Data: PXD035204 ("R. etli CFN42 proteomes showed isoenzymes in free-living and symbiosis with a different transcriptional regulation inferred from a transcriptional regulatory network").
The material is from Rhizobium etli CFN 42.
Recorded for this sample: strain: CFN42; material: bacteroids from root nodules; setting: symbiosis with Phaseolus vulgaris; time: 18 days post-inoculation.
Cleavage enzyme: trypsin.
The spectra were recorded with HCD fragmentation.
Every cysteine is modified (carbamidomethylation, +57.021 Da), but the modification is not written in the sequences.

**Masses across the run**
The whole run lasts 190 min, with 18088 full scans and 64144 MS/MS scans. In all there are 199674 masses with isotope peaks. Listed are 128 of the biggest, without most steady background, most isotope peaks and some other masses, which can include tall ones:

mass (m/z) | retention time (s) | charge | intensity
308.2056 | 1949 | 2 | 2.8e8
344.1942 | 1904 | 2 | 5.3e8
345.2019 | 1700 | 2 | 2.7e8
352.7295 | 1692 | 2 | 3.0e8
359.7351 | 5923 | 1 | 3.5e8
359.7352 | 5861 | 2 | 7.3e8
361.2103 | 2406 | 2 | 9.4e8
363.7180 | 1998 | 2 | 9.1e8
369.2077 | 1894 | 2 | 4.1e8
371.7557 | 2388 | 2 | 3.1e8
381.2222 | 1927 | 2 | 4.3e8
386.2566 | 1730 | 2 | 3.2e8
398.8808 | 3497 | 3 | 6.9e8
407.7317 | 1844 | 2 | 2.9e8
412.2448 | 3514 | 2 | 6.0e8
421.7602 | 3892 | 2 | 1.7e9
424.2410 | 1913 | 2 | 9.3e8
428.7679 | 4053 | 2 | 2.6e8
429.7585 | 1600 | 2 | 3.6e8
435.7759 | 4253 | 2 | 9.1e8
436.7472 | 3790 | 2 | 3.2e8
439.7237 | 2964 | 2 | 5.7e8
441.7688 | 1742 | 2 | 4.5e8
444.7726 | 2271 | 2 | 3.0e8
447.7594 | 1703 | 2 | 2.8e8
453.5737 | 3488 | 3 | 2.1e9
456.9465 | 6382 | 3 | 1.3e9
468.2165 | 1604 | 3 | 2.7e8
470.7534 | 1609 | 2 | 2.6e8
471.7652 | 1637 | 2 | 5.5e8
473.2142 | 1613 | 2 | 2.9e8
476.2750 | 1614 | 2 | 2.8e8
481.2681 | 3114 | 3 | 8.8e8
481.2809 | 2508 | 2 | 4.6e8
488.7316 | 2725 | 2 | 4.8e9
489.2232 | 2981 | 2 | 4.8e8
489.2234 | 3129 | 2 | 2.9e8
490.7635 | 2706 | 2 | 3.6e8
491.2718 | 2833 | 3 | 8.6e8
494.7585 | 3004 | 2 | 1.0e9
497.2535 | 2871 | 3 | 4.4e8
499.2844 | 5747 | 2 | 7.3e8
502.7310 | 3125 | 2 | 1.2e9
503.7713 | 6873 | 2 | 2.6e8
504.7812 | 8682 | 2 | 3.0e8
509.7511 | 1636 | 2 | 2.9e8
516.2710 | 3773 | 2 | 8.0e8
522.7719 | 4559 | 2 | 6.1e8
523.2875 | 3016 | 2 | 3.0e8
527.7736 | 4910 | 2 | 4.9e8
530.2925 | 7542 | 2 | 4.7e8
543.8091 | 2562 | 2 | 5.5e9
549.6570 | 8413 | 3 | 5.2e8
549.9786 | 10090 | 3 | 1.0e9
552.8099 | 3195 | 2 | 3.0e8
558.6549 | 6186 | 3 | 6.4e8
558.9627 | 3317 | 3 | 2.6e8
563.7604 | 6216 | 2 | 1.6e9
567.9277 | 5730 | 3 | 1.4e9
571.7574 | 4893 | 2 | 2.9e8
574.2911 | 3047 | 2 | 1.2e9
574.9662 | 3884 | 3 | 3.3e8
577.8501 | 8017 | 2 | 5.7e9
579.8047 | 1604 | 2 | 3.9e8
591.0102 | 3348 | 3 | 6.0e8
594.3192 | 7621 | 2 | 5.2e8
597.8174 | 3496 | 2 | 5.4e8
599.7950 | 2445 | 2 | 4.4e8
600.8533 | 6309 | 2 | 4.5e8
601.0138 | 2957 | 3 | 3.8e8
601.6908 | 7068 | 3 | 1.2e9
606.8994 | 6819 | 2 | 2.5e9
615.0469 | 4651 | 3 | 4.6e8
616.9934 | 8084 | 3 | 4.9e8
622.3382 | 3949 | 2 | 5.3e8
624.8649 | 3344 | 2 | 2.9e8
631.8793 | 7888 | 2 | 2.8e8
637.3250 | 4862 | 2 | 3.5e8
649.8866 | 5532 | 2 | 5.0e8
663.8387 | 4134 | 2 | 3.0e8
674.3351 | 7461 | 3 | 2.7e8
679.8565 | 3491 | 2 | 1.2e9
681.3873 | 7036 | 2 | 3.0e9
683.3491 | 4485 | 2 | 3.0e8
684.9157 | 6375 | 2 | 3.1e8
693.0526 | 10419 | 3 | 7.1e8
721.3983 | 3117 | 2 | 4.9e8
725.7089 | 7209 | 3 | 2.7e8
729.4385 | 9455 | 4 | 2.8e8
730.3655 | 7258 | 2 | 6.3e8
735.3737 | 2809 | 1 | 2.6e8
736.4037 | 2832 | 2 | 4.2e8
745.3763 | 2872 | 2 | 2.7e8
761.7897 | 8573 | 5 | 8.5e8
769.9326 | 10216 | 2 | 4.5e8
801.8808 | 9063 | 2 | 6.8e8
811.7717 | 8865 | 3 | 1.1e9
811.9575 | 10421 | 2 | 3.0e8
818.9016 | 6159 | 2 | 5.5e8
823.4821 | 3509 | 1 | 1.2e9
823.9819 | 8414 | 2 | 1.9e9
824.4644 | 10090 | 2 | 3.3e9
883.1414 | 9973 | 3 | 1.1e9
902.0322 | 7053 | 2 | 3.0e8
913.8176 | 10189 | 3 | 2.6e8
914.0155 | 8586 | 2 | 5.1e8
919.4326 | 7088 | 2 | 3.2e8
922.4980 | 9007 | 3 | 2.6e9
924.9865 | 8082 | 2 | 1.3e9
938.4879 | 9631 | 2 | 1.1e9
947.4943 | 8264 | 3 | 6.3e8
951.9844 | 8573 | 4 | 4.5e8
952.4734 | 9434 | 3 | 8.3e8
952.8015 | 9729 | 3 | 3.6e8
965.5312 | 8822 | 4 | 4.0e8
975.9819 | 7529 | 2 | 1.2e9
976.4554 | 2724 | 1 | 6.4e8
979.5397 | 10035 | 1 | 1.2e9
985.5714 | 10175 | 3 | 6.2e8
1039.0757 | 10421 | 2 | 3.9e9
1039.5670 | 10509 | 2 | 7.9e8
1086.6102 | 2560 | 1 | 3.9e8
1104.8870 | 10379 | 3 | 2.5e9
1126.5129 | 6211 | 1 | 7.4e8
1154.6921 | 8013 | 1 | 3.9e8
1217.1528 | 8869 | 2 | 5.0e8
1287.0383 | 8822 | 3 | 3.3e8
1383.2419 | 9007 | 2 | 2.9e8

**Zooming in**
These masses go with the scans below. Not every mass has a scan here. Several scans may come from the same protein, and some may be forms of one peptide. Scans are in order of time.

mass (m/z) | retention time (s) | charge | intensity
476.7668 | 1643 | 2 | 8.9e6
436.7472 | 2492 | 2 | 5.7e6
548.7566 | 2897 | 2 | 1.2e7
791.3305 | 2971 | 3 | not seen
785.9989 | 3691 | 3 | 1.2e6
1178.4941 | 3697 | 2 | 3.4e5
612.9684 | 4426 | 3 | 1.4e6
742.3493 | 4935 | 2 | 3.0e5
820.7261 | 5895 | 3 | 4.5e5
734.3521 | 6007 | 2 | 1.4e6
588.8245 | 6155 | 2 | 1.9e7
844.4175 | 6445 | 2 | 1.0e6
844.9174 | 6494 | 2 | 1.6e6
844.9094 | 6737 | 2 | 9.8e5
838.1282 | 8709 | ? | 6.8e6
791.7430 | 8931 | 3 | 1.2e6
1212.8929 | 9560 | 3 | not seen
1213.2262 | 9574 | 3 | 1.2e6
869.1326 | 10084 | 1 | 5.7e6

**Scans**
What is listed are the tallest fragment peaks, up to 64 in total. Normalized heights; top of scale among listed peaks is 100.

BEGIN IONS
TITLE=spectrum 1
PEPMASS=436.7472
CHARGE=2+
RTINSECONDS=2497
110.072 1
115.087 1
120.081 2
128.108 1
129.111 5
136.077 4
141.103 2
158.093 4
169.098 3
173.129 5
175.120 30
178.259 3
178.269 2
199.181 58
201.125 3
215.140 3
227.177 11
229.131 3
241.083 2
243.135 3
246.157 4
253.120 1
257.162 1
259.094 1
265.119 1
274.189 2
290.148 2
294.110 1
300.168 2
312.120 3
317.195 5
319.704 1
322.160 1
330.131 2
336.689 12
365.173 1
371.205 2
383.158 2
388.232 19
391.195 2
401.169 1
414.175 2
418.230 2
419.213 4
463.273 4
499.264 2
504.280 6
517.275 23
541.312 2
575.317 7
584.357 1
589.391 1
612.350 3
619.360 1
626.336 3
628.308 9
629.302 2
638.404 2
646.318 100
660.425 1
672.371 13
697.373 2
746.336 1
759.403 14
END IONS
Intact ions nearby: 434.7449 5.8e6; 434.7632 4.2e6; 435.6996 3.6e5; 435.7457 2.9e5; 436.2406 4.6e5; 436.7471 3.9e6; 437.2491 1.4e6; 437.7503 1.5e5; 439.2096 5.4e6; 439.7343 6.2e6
Fragment annotation: y1 +R = 175.120, y2 +A = 246.157, y3 +A = 317.195, y4 +A = 388.232, y5 +E = 517.275, y6 +E = 646.318, y7 +I = 759.403, b2 +LI = 227.177, y1-NH3 = 158.093, y2-NH3 = 229.131, y3-NH3 = 300.168, y4-NH3 = 371.205, y5-H2O = 499.264, y6-H2O = 628.308, a2 = 199.181, int(IE-CO) = 215.140, int(EE-H2O) = 241.083, int(IE) = 243.135, int(EE) = 259.094, int(EEA-H2O) = 312.120, int(EEA) = 330.131, int(EEAA) = 401.169
First choice: LIEEAAAR - 99%
Source protein: Methylmalonyl-CoA mutase (bhbA, Q2K286)

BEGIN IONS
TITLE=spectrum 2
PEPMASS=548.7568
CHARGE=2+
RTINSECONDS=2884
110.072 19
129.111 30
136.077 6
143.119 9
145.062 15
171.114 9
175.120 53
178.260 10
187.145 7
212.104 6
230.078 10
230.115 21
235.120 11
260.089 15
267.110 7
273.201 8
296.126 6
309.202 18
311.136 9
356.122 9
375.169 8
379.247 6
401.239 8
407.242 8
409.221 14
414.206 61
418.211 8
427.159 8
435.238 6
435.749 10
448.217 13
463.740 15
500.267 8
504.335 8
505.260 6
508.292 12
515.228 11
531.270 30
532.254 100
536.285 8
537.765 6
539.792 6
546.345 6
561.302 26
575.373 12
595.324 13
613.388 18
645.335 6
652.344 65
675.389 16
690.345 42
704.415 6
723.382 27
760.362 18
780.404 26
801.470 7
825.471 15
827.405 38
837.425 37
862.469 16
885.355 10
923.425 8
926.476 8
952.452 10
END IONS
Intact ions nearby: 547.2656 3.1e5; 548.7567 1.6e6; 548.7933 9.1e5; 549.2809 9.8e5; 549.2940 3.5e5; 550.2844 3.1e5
Fragment annotation: y1 +R = 175.120, y3 +SF = 409.221, y4 +V = 508.292, y5 +S = 595.324, y6 +G = 652.344, y7 +A = 723.382, y8 +G = 780.404, y9 +G = 837.425, y10 +D = 952.452, b2 +SG = 145.062, b3 +D = 260.089, b5-H2O = 356.122, b6-H2O = 427.159, int(GDG) = 230.078
First choice: SGDGGAGSVSFR - 99%
Source protein: GTPase Obg (obg, Q2K2X6)
Probable co-eluting peptide: GLVHELGSER (2+, m/z 548.79): b2 = 171.114, b4 = 407.242, y4 = 448.217, b5 = 536.285, y5 = 561.302, y6 = 690.345, y7 = 827.405, y8 = 926.476

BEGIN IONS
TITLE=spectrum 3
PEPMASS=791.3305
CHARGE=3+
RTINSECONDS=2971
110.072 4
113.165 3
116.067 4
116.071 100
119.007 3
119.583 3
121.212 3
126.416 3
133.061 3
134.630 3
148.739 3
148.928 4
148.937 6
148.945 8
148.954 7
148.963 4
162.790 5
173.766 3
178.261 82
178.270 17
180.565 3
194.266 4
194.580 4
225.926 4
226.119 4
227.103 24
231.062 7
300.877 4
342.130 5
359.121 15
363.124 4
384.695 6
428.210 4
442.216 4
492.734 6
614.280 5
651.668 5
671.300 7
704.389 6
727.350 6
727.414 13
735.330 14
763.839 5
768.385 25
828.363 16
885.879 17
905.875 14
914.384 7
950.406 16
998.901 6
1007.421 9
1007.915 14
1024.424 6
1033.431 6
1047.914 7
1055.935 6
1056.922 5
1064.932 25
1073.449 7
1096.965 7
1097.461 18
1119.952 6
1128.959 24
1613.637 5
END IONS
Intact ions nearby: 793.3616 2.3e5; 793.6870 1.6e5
Fragment annotation: y1 +P = 116.071, b6 = 768.385, b6 2+ = 384.695, b7 2+ +S = 428.210, b8 2+ +E = 492.734, b10 2+ +EN = 614.280, b11 2+ +N = 671.300, b12 2+ +Q = 735.330, b13 2+ +G = 763.839, b14 2+ +E = 828.363, b15 2+ +D = 885.879, b16 2+ +G = 914.384, b18 2+ +AD = 1007.421, b19 2+ +D = 1064.932, b20 2+ +Q = 1128.959, y2-H2O = 226.119, y2-NH3 = 227.103, y3-NH3 = 342.130, b6-CH4SO = 704.389, b16-NH3 2+ = 905.875, b18-NH3 2+ = 998.901, b19-H2O 2+ = 1055.935, b20-H2O 2+ = 1119.952, int(DD) = 231.062, int(DDQ) = 359.121, imm(H) = 110.072, b18 2+ isotope = 1007.915
First choice: HRDM(+15.99)IVSEENNQGEDGADDQP - 99%
Source protein: GTPase Obg (obg, Q2K2X6)

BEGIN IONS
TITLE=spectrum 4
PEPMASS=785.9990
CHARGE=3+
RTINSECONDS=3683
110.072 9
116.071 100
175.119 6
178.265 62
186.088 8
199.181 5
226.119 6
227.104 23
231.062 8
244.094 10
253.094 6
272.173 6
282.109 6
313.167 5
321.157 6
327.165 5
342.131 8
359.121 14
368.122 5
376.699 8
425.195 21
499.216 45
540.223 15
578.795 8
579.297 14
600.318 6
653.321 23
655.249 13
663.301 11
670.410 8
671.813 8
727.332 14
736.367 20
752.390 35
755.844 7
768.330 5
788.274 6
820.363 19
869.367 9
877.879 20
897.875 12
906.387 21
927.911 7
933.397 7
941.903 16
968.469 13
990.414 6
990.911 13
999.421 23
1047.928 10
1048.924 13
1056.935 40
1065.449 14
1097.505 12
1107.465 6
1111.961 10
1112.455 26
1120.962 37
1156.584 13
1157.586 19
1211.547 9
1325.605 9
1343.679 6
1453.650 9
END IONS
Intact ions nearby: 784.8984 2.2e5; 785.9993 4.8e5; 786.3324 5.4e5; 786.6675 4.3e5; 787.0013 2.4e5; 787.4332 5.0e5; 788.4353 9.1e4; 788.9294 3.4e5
Relative to scan 3, the neutral mass is about 15.99 Da lighter. Recurring here: that scan's y1. Shifted by that mass, divided by the ion's charge: scan 3's b6 to 752.390, b6 2+ to 376.699, b11 2+ to 663.301, b12 2+ to 727.332, b13 2+ to 755.844.
Fragment annotation: y1 +P = 116.071, b5 = 653.321, b5 2+ = 327.165, b6 +V = 752.390, b6 2+ = 376.699, b8 +SE = 968.469, b9 +E = 1097.505, b10 +N = 1211.547, b11 +N = 1325.605, b11 2+ = 663.301, b12 +Q = 1453.650, b12 2+ = 727.332, b13 2+ +G = 755.844, b14 2+ +E = 820.363, b15 2+ +D = 877.879, b16 2+ +G = 906.387, b17 2+ +A = 941.903, b18 2+ +D = 999.421, b19 2+ +D = 1056.935, b20 2+ +Q = 1120.962, y2-H2O = 226.119, y2-NH3 = 227.104, y3-NH3 = 342.131, b15-NH3 2+ = 869.367, b16-NH3 2+ = 897.875, b17-NH3 2+ = 933.397, b18-H2O 2+ = 990.414, b18-NH3 2+ = 990.911, b19-H2O 2+ = 1047.928, b20-H2O 2+ = 1111.961, b20-NH3 2+ = 1112.455, int(QG) = 186.088, int(DD) = 231.062, int(EN) = 244.094, int(DDQ) = 359.121, imm(H) = 110.072
First choice: HRDMIVSEENNQGEDGADDQP - 99%
Source protein: GTPase Obg (obg, Q2K2X6)

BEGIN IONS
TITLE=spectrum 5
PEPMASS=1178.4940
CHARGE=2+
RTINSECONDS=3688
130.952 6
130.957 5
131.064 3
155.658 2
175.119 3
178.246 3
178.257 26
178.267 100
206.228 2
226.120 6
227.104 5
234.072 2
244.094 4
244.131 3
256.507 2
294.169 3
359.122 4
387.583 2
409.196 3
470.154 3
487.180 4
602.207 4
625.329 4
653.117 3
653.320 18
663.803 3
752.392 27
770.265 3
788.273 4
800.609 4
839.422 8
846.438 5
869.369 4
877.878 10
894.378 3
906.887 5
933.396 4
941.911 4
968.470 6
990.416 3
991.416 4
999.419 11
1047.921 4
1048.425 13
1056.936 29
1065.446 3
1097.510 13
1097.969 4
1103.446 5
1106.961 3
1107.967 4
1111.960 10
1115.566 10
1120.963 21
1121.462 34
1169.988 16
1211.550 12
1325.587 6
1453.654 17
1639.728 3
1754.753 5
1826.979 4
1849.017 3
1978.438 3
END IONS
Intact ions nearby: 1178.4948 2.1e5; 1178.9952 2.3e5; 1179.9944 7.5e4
Same neutral mass as scan 4, in a different charge state and at about the same time. Recurring here: that scan's b10, b11, b12, b15 2+, b17 2+, b18 2+, b19 2+ and b20 2+.
Fragment annotation: y2 +QP = 244.131, b2 +HR = 294.169, b3 +D = 409.196, b5 +MI = 653.320, b6 +V = 752.392, b7 +S = 839.422, b8 +E = 968.470, b9 +E = 1097.510, b10 +N = 1211.550, b11 +N = 1325.587, b12 +Q = 1453.654, b14 +GE = 1639.728, b15 +D = 1754.753, b15 2+ = 877.878, b17 2+ +GA = 941.911, b18 2+ +D = 999.419, b19 2+ +D = 1056.936, b20 2+ +Q = 1120.963, y2-H2O = 226.120, y2-NH3 = 227.104, b15-NH3 2+ = 869.369, b17-NH3 2+ = 933.396, b18-H2O 2+ = 990.416, b19-H2O 2+ = 1047.921, b19-NH3 2+ = 1048.425, b20-H2O 2+ = 1111.960, a5 = 625.329, precursor-NH3 2+ = 1169.988, int(EN) = 244.094, int(DDQ) = 359.122, int(EENN) = 487.180, b20 2+ isotope = 1121.462
First choice: HRDMIVSEENNQGEDGADDQP - 99%
Source protein: GTPase Obg (obg, Q2K2X6)

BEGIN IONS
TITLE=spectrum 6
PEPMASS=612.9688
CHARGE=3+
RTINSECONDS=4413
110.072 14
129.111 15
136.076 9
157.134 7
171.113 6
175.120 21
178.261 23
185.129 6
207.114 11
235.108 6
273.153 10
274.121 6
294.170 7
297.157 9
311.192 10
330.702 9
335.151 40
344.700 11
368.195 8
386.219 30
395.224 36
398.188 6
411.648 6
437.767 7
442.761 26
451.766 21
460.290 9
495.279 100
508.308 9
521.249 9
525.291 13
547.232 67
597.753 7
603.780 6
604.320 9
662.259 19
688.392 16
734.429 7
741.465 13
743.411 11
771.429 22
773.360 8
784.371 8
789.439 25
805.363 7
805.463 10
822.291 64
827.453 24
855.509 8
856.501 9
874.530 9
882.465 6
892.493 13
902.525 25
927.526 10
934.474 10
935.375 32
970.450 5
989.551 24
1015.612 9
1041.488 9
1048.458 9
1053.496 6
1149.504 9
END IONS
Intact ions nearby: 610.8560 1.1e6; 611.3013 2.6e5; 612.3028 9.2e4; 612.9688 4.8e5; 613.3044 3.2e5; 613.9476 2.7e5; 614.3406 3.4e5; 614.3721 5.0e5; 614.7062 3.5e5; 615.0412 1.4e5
Fragment annotation: y1 +R = 175.120, y2 +C = 335.151, y4 +PD = 547.232, y4 2+ = 274.121, y5 +D = 662.259, y6 +C = 822.291, y6 2+ = 411.648, y7 +L = 935.375, y8 +L = 1048.458, y9 +T = 1149.504, b2 +HR = 294.170, b6 = 688.392, b6 2+ = 344.700, b7 +T = 789.439, b7 2+ = 395.224, b8 +L = 902.525, b8 2+ = 451.766, b9 +L = 1015.612, b9 2+ = 508.308, b7-H2O = 771.429, b7-H2O 2+ = 386.219, b8-H2O 2+ = 442.761, a8 = 874.530, imm(H) = 110.072
First choice: HRPTPVTLLCDPDCR - 99%
Source protein: thioredoxin-dependent peroxiredoxin (RHE_CH01008, Q2KBG7)

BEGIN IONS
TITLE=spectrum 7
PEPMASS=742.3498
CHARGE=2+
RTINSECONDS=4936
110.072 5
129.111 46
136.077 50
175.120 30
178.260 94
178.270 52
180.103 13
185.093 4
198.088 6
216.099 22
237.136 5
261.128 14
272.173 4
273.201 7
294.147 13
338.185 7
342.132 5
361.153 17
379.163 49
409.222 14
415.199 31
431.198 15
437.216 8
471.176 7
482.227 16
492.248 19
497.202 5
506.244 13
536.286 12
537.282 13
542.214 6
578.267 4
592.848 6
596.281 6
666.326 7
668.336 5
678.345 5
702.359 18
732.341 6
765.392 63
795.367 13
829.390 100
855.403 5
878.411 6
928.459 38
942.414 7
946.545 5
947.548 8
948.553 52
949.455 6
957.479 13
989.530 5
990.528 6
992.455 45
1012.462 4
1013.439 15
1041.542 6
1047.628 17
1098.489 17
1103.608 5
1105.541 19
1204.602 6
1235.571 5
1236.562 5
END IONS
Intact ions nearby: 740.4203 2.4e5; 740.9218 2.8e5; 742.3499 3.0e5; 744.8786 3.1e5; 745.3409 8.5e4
Fragment annotation: y1 +R = 175.120, y4 +PSM(+15.99) = 506.244, y6 +PE = 732.341, y7 +P = 829.390, y7 2+ = 415.199, y8 +Y = 992.455, y9 +I = 1105.541, b2 +NT = 216.099, b3 +Y = 379.163, b4 +I = 492.248, y6-CH4SO = 668.336, y7-CH4SO = 765.392, y8-CH4SO = 928.459, y9-CH4SO = 1041.542, y10-CH4SO = 1204.602, b2-H2O = 198.088, b3-H2O = 361.153, imm(Y) = 136.077
First choice: NTYIYPPEPSM(+15.99)R - 99%
Source protein: Methylmalonyl-CoA mutase (bhbA, Q2K286)

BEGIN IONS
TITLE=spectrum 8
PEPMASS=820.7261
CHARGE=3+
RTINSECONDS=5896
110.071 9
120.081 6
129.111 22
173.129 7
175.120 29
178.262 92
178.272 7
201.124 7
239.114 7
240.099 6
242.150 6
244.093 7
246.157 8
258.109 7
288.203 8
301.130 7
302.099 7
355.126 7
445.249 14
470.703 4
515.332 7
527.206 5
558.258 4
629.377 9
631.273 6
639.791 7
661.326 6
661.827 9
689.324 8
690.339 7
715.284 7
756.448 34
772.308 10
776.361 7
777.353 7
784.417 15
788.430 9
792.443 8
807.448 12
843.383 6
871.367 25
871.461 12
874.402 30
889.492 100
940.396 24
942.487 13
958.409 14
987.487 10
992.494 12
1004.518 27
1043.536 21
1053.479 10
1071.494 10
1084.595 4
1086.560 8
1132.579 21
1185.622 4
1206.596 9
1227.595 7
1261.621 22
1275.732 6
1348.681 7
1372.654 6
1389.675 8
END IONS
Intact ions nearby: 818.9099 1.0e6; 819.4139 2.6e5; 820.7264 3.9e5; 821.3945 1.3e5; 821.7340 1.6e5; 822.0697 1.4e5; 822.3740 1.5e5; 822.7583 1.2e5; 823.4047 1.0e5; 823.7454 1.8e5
Fragment annotation: y1 +R = 175.120, y2 +I = 288.203, y4 +NI = 515.332, y5 +N = 629.377, y6 +Y = 792.443, y7 +P = 889.492, y7 2+ = 445.249, y8 +D = 1004.518, y9 +Q = 1132.579, y10 +E = 1261.621, y11 +Q = 1389.675, b2 +TH = 239.114, b4 +CQ = 527.206, b6 +TS = 715.284, b7 +G = 772.308, b8 +V = 871.367, b9 +S = 958.409, b10 +L = 1071.494, y8-NH3 = 987.487, y11-NH3 = 1372.654, b9-H2O = 940.396, b9-H2O 2+ = 470.703, b10-H2O = 1053.479, a8 = 843.383, int(SL-CO) = 173.129, int(SL) = 201.124, int(QE-H2O) = 240.099, int(LQ) = 242.150, int(QD) = 244.093, int(QE) = 258.109, imm(H) = 110.071
First choice: THCQTSGVSLQEQDPYNNIIR - 99%
Source protein: Methylmalonyl-CoA mutase (bhbA, Q2K286)
Probable co-eluting peptide: FANTYTASPLCAPAR (2+, m/z 820.40): y2 = 246.157, y7 = 784.417, y9 = 942.487, y10 = 1043.536, y11 = 1206.596

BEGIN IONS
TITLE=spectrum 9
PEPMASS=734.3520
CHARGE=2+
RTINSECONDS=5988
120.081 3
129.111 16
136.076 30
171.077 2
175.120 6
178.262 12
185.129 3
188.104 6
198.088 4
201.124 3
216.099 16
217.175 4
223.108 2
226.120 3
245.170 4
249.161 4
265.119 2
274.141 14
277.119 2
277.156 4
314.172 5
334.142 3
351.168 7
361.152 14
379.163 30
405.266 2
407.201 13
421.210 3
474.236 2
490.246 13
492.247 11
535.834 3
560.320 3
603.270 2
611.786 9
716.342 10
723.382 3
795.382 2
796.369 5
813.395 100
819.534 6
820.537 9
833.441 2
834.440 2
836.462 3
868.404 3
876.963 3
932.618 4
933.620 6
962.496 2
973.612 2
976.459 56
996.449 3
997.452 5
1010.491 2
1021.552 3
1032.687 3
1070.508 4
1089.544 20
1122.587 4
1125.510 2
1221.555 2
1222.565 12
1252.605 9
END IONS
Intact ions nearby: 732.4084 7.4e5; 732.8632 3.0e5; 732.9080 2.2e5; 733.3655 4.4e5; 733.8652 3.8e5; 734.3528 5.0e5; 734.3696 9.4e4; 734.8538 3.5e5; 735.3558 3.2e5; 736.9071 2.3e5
Relative to scan 7, this peptide measures about 16.00 Da lighter. Recurring here: that scan's b2, b3, b4 and y1. Shifted by that mass, divided by the ion's charge: scan 7's y4 to 490.246, y6 to 716.342, y7 to 813.395, y7 2+ to 407.201, y8 to 976.459.
Fragment annotation: y1 +R = 175.120, y4 +PSM = 490.246, y6 +PE = 716.342, y7 +P = 813.395, y7 2+ = 407.201, y8 +Y = 976.459, y9 +I = 1089.544, y10 +Y = 1252.605, b2 +NT = 216.099, b3 +Y = 379.163, b4 +I = 492.247, y7-H2O = 795.382, y7-NH3 = 796.369, b2-H2O = 198.088, b3-H2O = 361.152, b4-H2O = 474.236, a2 = 188.104, a3 = 351.168, int(YI-CO) = 249.161, int(TY) = 265.119, int(YI) = 277.156, int(PPEP) = 421.210, imm(Y) = 136.076
First choice: NTYIYPPEPSMR - 99%
Source protein: Methylmalonyl-CoA mutase (bhbA, Q2K286)

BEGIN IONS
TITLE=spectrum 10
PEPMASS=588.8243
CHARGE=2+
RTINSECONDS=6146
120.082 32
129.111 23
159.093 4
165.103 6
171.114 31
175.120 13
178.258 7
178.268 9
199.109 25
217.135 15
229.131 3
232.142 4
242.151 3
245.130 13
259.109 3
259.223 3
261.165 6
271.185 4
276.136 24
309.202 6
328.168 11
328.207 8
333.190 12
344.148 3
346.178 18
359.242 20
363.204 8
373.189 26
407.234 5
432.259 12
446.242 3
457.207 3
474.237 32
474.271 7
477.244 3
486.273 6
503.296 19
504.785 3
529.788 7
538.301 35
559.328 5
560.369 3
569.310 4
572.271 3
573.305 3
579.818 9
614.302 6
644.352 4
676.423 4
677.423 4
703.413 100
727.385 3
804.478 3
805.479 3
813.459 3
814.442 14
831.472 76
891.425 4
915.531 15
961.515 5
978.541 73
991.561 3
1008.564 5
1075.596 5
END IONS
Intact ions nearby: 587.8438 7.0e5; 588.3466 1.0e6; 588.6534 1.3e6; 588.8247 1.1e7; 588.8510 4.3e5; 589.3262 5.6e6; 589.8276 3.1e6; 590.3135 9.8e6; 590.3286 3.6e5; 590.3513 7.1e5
Fragment annotation: y1 +R = 175.120, y2 +G = 232.142, y3 +T = 333.190, y4 +V = 432.259, y5 +A = 503.296, y7 +IS = 703.413, y8 +Q = 831.472, y9 +F = 978.541, y10 +P = 1075.596, y10 2+ = 538.301, b2 +TP = 199.109, b3 +F = 346.178, b4 +Q = 474.237, y5-NH3 = 486.273, y6-NH3 = 573.305, y8-H2O = 813.459, y8-NH3 = 814.442, y8-H2O 2+ = 407.234, y9-NH3 = 961.515, y10-NH3 2+ = 529.788, b3-H2O = 328.168, b4-NH3 = 457.207, b5-H2O = 569.310, b7-H2O = 727.385, a2 = 171.114, a4 = 446.242, precursor-H2O 2+ = 579.818, int(PF-CO) = 217.135, int(QI) = 242.151, int(PF) = 245.130, int(FQ) = 276.136, int(PFQ) = 373.189, imm(F) = 120.082
First choice: TPFQISAVTGR - 99%
Source protein: GTPase Obg (obg, Q2K2X6)

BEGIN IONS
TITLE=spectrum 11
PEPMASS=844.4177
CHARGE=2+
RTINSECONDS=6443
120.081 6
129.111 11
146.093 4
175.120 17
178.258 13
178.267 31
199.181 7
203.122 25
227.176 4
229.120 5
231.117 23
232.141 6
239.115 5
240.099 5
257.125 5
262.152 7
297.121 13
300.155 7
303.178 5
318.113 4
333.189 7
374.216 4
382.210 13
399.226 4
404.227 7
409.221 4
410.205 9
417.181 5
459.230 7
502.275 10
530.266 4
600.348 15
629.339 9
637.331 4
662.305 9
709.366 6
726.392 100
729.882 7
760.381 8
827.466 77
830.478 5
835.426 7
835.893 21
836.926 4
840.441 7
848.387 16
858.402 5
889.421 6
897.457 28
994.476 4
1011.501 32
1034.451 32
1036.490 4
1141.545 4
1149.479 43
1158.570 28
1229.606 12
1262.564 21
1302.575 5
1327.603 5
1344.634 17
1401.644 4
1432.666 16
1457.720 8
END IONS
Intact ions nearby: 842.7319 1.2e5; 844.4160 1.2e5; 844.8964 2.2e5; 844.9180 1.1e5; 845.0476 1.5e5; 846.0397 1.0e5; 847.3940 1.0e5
Fragment annotation: y1 +R = 175.120, y2 +S = 262.152, y3 +A = 333.189, y4 +A = 404.227, y6 +PQ = 629.339, y7 +P = 726.392, y8 +N = 840.441, y9 +G = 897.457, y10 +N = 1011.501, y11 +F = 1158.570, y12 +A = 1229.606, y13 +D = 1344.634, y14 +I = 1457.720, b2 +MV = 231.117, b4 +ID = 459.230, b5 +A = 530.266, y7-NH3 = 709.366, y10-NH3 = 994.476, y11-NH3 = 1141.545, y13-NH3 = 1327.603, a2 = 203.122, int(ID) = 229.120, int(IDA) = 300.155, int(VIDA) = 399.226, imm(F) = 120.081
First choice: MVIDAFNGNPPQAASR - 99%
Source protein: Probable acyltransferase protein (RHE_CH00500, Q2KCW5)
Probable co-eluting peptide: QQGLIDGEWCGAAAGR (2+, m/z 844.90): y2 = 232.141, b2 = 257.125, y3 = 303.178, y4 = 374.216, y6 = 502.275, y7 = 662.305, y8 = 848.387, y10 = 1034.451, y11 = 1149.479, y12 = 1262.564, y14 = 1432.666

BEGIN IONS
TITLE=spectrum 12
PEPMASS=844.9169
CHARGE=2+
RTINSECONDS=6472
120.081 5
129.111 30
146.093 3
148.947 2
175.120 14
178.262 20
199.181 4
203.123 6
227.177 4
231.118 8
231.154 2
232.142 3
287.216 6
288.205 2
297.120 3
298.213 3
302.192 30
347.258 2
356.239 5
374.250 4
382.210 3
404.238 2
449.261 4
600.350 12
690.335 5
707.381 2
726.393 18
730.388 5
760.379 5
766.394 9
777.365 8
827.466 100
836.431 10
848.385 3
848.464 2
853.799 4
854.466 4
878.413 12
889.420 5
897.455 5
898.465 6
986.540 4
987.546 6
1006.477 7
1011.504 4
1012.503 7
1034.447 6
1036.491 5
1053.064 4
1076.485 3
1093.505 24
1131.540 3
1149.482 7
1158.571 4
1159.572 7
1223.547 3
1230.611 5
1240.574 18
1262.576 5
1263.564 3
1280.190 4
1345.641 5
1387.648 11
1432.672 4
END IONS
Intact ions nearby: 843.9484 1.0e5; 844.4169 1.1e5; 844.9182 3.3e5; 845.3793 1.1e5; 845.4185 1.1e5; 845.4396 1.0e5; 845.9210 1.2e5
Fragment annotation: y1 +R = 175.120, y7 = 726.393, y9 +GN = 897.455, y10 +N = 1011.504, y11 +F = 1158.571, b2 +MV = 231.118, a2 = 203.123, imm(F) = 120.081, y9 isotope = 898.465, y10 isotope = 1012.503, y11 isotope = 1159.572
First choice: MVIDAFNGNPPQAASR isolated at M+1 - 70%; alternatively MVIDAFN(+0.98)GNPPQAASR - 15%
Source protein: Probable acyltransferase protein (RHE_CH00500, Q2KCW5)

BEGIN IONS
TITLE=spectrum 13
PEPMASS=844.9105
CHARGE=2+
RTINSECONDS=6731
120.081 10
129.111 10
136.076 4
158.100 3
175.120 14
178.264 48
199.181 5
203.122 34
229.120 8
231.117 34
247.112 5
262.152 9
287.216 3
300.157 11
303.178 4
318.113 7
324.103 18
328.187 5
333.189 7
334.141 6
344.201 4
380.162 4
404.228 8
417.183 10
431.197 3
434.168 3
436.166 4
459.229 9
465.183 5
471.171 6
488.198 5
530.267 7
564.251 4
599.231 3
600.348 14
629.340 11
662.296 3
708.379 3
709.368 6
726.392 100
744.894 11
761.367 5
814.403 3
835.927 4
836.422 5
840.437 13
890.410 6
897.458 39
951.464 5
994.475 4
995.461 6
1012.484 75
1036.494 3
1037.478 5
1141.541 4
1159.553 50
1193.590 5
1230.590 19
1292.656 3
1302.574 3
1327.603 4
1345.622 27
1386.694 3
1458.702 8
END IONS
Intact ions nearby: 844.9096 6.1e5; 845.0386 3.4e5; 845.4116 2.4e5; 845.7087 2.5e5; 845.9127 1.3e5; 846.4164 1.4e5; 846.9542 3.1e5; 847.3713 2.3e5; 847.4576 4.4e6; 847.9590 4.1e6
Compared with scan 11, this peptide measures about 0.99 Da heavier. Shared peaks include scan 11's y1, y2, y3, y4, y6, y7, y8 and y9. Shifted by that mass: scan 11's y10 to 1012.484, y11 to 1159.553, y12 to 1230.590, y13 to 1345.622, y14 to 1458.702.
Fragment annotation: y1 +R = 175.120, y2 +S = 262.152, y3 +A = 333.189, y4 +A = 404.228, y6 +PQ = 629.340, y7 +P = 726.392, y8 +N = 840.437, y9 +G = 897.458, y10 +N(+0.98) = 1012.484, y11 +F = 1159.553, y12 +A = 1230.590, y13 +D = 1345.622, y14 +I = 1458.702, b2 +MV = 231.117, b3 +I = 344.201, b4 +D = 459.229, b5 +A = 530.267, y7-H2O = 708.379, y7-NH3 = 709.368, y10-H2O = 994.475, y10-NH3 = 995.461, y11-H2O = 1141.541, y13-H2O = 1327.603, a2 = 203.122, int(ID) = 229.120, int(IDA) = 300.157, int(VID) = 328.187, int(DAF) = 334.141, int(FN(+0.98)GN) = 434.168, imm(F) = 120.081
First choice: MVIDAFN(+0.98)GNPPQAASR - 99%
Source protein: Probable acyltransferase protein (RHE_CH00500, Q2KCW5)

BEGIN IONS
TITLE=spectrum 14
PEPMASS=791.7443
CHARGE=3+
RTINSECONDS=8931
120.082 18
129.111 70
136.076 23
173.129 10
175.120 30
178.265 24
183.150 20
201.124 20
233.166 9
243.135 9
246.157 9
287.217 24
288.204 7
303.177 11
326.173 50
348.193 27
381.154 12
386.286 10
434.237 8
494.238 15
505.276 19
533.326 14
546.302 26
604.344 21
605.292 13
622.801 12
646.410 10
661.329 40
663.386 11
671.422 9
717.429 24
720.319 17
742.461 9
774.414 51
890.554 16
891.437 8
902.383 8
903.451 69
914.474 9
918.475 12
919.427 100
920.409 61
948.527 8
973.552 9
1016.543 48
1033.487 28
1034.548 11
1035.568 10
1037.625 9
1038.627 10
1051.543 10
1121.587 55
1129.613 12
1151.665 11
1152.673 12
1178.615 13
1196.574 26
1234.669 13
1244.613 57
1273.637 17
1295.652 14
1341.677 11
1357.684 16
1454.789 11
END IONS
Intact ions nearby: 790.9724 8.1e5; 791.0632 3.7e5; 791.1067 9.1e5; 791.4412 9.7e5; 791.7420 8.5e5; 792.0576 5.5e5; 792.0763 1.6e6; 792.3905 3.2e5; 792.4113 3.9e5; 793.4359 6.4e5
Fragment annotation: y1 +R = 175.120, y5 = 546.302, y6 +D = 661.329, y7 +I = 774.414, y8 +E = 903.451, y9 +L = 1016.543, y10 +I = 1129.613, y13 +PID = 1454.789, b7 = 919.427, b10 +PID = 1244.613, b10 2+ = 622.801, b11 +I = 1357.684, b15 2+ = 914.474, a7 = 891.437, int(PID) = 326.173, imm(Y) = 136.076
First choice: YRLDNEQPIDILEIDNSAVR - 90%
Source protein: Methylmalonyl-CoA mutase (bhbA, Q2K286)

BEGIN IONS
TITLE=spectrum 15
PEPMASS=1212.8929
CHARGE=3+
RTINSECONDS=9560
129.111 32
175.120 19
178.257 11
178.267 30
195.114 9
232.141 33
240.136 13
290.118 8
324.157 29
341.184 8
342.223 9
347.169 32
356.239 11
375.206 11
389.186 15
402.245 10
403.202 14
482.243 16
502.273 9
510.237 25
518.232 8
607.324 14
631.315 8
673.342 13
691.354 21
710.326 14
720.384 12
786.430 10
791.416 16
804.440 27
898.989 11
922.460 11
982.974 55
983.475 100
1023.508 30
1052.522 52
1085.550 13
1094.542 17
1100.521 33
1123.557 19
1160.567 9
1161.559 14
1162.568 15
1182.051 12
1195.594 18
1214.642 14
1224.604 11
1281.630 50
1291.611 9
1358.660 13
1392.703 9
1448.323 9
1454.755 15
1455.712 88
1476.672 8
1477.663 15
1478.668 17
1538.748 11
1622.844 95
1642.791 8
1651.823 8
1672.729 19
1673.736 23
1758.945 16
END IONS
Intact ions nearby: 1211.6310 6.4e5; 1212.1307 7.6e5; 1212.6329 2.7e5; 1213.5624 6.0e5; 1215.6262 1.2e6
Fragment annotation: y1 +R = 175.120, y6 = 720.384, y7 +A = 791.416, y8 +M = 922.460, y9 +T = 1023.508, y10 +A = 1094.542, y11 +T = 1195.594, y12 +Y = 1358.660, y13 +P = 1455.712, y17 2+ = 982.974, b10 = 1100.521, b16 = 1672.729, int(EPP) = 324.157, int(PPEW) = 510.237, int(PHAEFQ) = 710.326, y17 2+ isotope = 983.475, b16 isotope = 1673.736
First choice: AYGVPHAEFQPDGSSEPPEWPYTATMAQFQAAR - 90%
Source protein: thioredoxin-dependent peroxiredoxin (RHE_CH01008, Q2KBG7)

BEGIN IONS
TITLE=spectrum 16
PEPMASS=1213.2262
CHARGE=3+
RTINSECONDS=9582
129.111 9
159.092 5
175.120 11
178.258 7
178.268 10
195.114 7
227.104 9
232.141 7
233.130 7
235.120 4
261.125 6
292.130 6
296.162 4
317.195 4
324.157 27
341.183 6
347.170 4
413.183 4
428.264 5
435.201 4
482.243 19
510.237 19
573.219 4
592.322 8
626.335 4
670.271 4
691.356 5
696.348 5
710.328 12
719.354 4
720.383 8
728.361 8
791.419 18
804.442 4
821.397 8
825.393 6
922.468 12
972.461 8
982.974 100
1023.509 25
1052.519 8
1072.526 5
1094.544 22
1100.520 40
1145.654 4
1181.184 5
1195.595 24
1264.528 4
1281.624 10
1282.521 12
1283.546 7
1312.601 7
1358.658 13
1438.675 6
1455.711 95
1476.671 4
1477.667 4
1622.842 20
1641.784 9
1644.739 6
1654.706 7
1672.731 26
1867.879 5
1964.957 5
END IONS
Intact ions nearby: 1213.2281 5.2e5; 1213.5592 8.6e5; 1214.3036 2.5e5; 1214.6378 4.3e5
Fragment annotation: y1 +R = 175.120, y3 +AA = 317.195, y5 +FQ = 592.322, y6 +Q = 720.383, y7 +A = 791.419, y8 +M = 922.468, y9 +T = 1023.509, y10 +A = 1094.544, y11 +T = 1195.595, y12 +Y = 1358.658, y13 +P = 1455.711, y13 2+ = 728.361, y14 +W = 1641.784, y14 2+ = 821.397, y16 +PE = 1867.879, y17 +P = 1964.957, y17 2+ = 982.974, b3 +AYG = 292.130, b7 = 696.348, b8 +E = 825.393, b9 +F = 972.461, b10 +Q = 1100.520, b12 +PD = 1312.601, b16 = 1672.731, y13-NH3 = 1438.675, y13-H2O 2+ = 719.354, b16-H2O = 1654.706, a10 = 1072.526, a16 = 1644.739, int(PP) = 195.114, int(EP) = 227.104, int(PY-CO) = 233.130, int(PH) = 235.120, int(PY) = 261.125, int(EPP) = 324.157, int(AQF) = 347.170, int(PEW) = 413.183, int(PHAE) = 435.201, int(PPEW) = 510.237, int(PDGSSE) = 573.219, int(PHAEFQ) = 710.328, imm(W) = 159.092
First choice: AYGVPHAEFQPDGSSEPPEWPYTATMAQFQAAR isolated at M+1 - 99%
Source protein: thioredoxin-dependent peroxiredoxin (RHE_CH01008, Q2KBG7)

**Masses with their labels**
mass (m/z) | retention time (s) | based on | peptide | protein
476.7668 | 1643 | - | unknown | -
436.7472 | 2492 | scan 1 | LIEEAAAR | bhbA
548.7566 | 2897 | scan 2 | SGDGGAGSVSFR | obg
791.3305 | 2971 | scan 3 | HRDM(+15.99)IVSEENNQGEDGADDQP | obg
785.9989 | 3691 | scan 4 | HRDMIVSEENNQGEDGADDQP | obg
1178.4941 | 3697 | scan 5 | HRDMIVSEENNQGEDGADDQP | obg
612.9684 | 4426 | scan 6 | HRPTPVTLLCDPDCR | thioredoxin-dependent peroxiredoxin (Q2KBG7)
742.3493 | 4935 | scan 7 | NTYIYPPEPSM(+15.99)R | bhbA
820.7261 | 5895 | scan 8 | THCQTSGVSLQEQDPYNNIIR | bhbA
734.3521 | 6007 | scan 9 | NTYIYPPEPSMR | bhbA
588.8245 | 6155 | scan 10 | TPFQISAVTGR | obg
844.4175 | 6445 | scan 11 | MVIDAFNGNPPQAASR | Probable acyltransferase protein (Q2KCW5)
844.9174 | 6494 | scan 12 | MVIDAFNGNPPQAASR isolated at M+1 (uncertain) | Probable acyltransferase protein (Q2KCW5)
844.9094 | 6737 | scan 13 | MVIDAFN(+0.98)GNPPQAASR | Probable acyltransferase protein (Q2KCW5)
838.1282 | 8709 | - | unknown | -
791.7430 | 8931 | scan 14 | YRLDNEQPIDILEIDNSAVR | bhbA
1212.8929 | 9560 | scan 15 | AYGVPHAEFQPDGSSEPPEWPYTATMAQFQAAR | thioredoxin-dependent peroxiredoxin (Q2KBG7)
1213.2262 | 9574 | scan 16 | AYGVPHAEFQPDGSSEPPEWPYTATMAQFQAAR isolated at M+1 | thioredoxin-dependent peroxiredoxin (Q2KBG7)
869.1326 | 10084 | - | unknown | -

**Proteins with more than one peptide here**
- Scans 1, 7, 8, 9 and 14: 4 peptides of Methylmalonyl-CoA mutase (bhbA, Q2K286). These scans cover residues 196-207, 315-335, 433-440 and 458-477 of its 712 residues.
- Scans 2, 3, 4, 5 and 10: 3 peptides of GTPase Obg (obg, Q2K2X6). These scans cover residues 13-24, 303-313 and 343-363 of its 363 residues.
- Scans 6, 15 and 16: 2 peptides of thioredoxin-dependent peroxiredoxin (RHE_CH01008, Q2KBG7). These scans cover residues 89-103 and 107-139 of its 226 residues.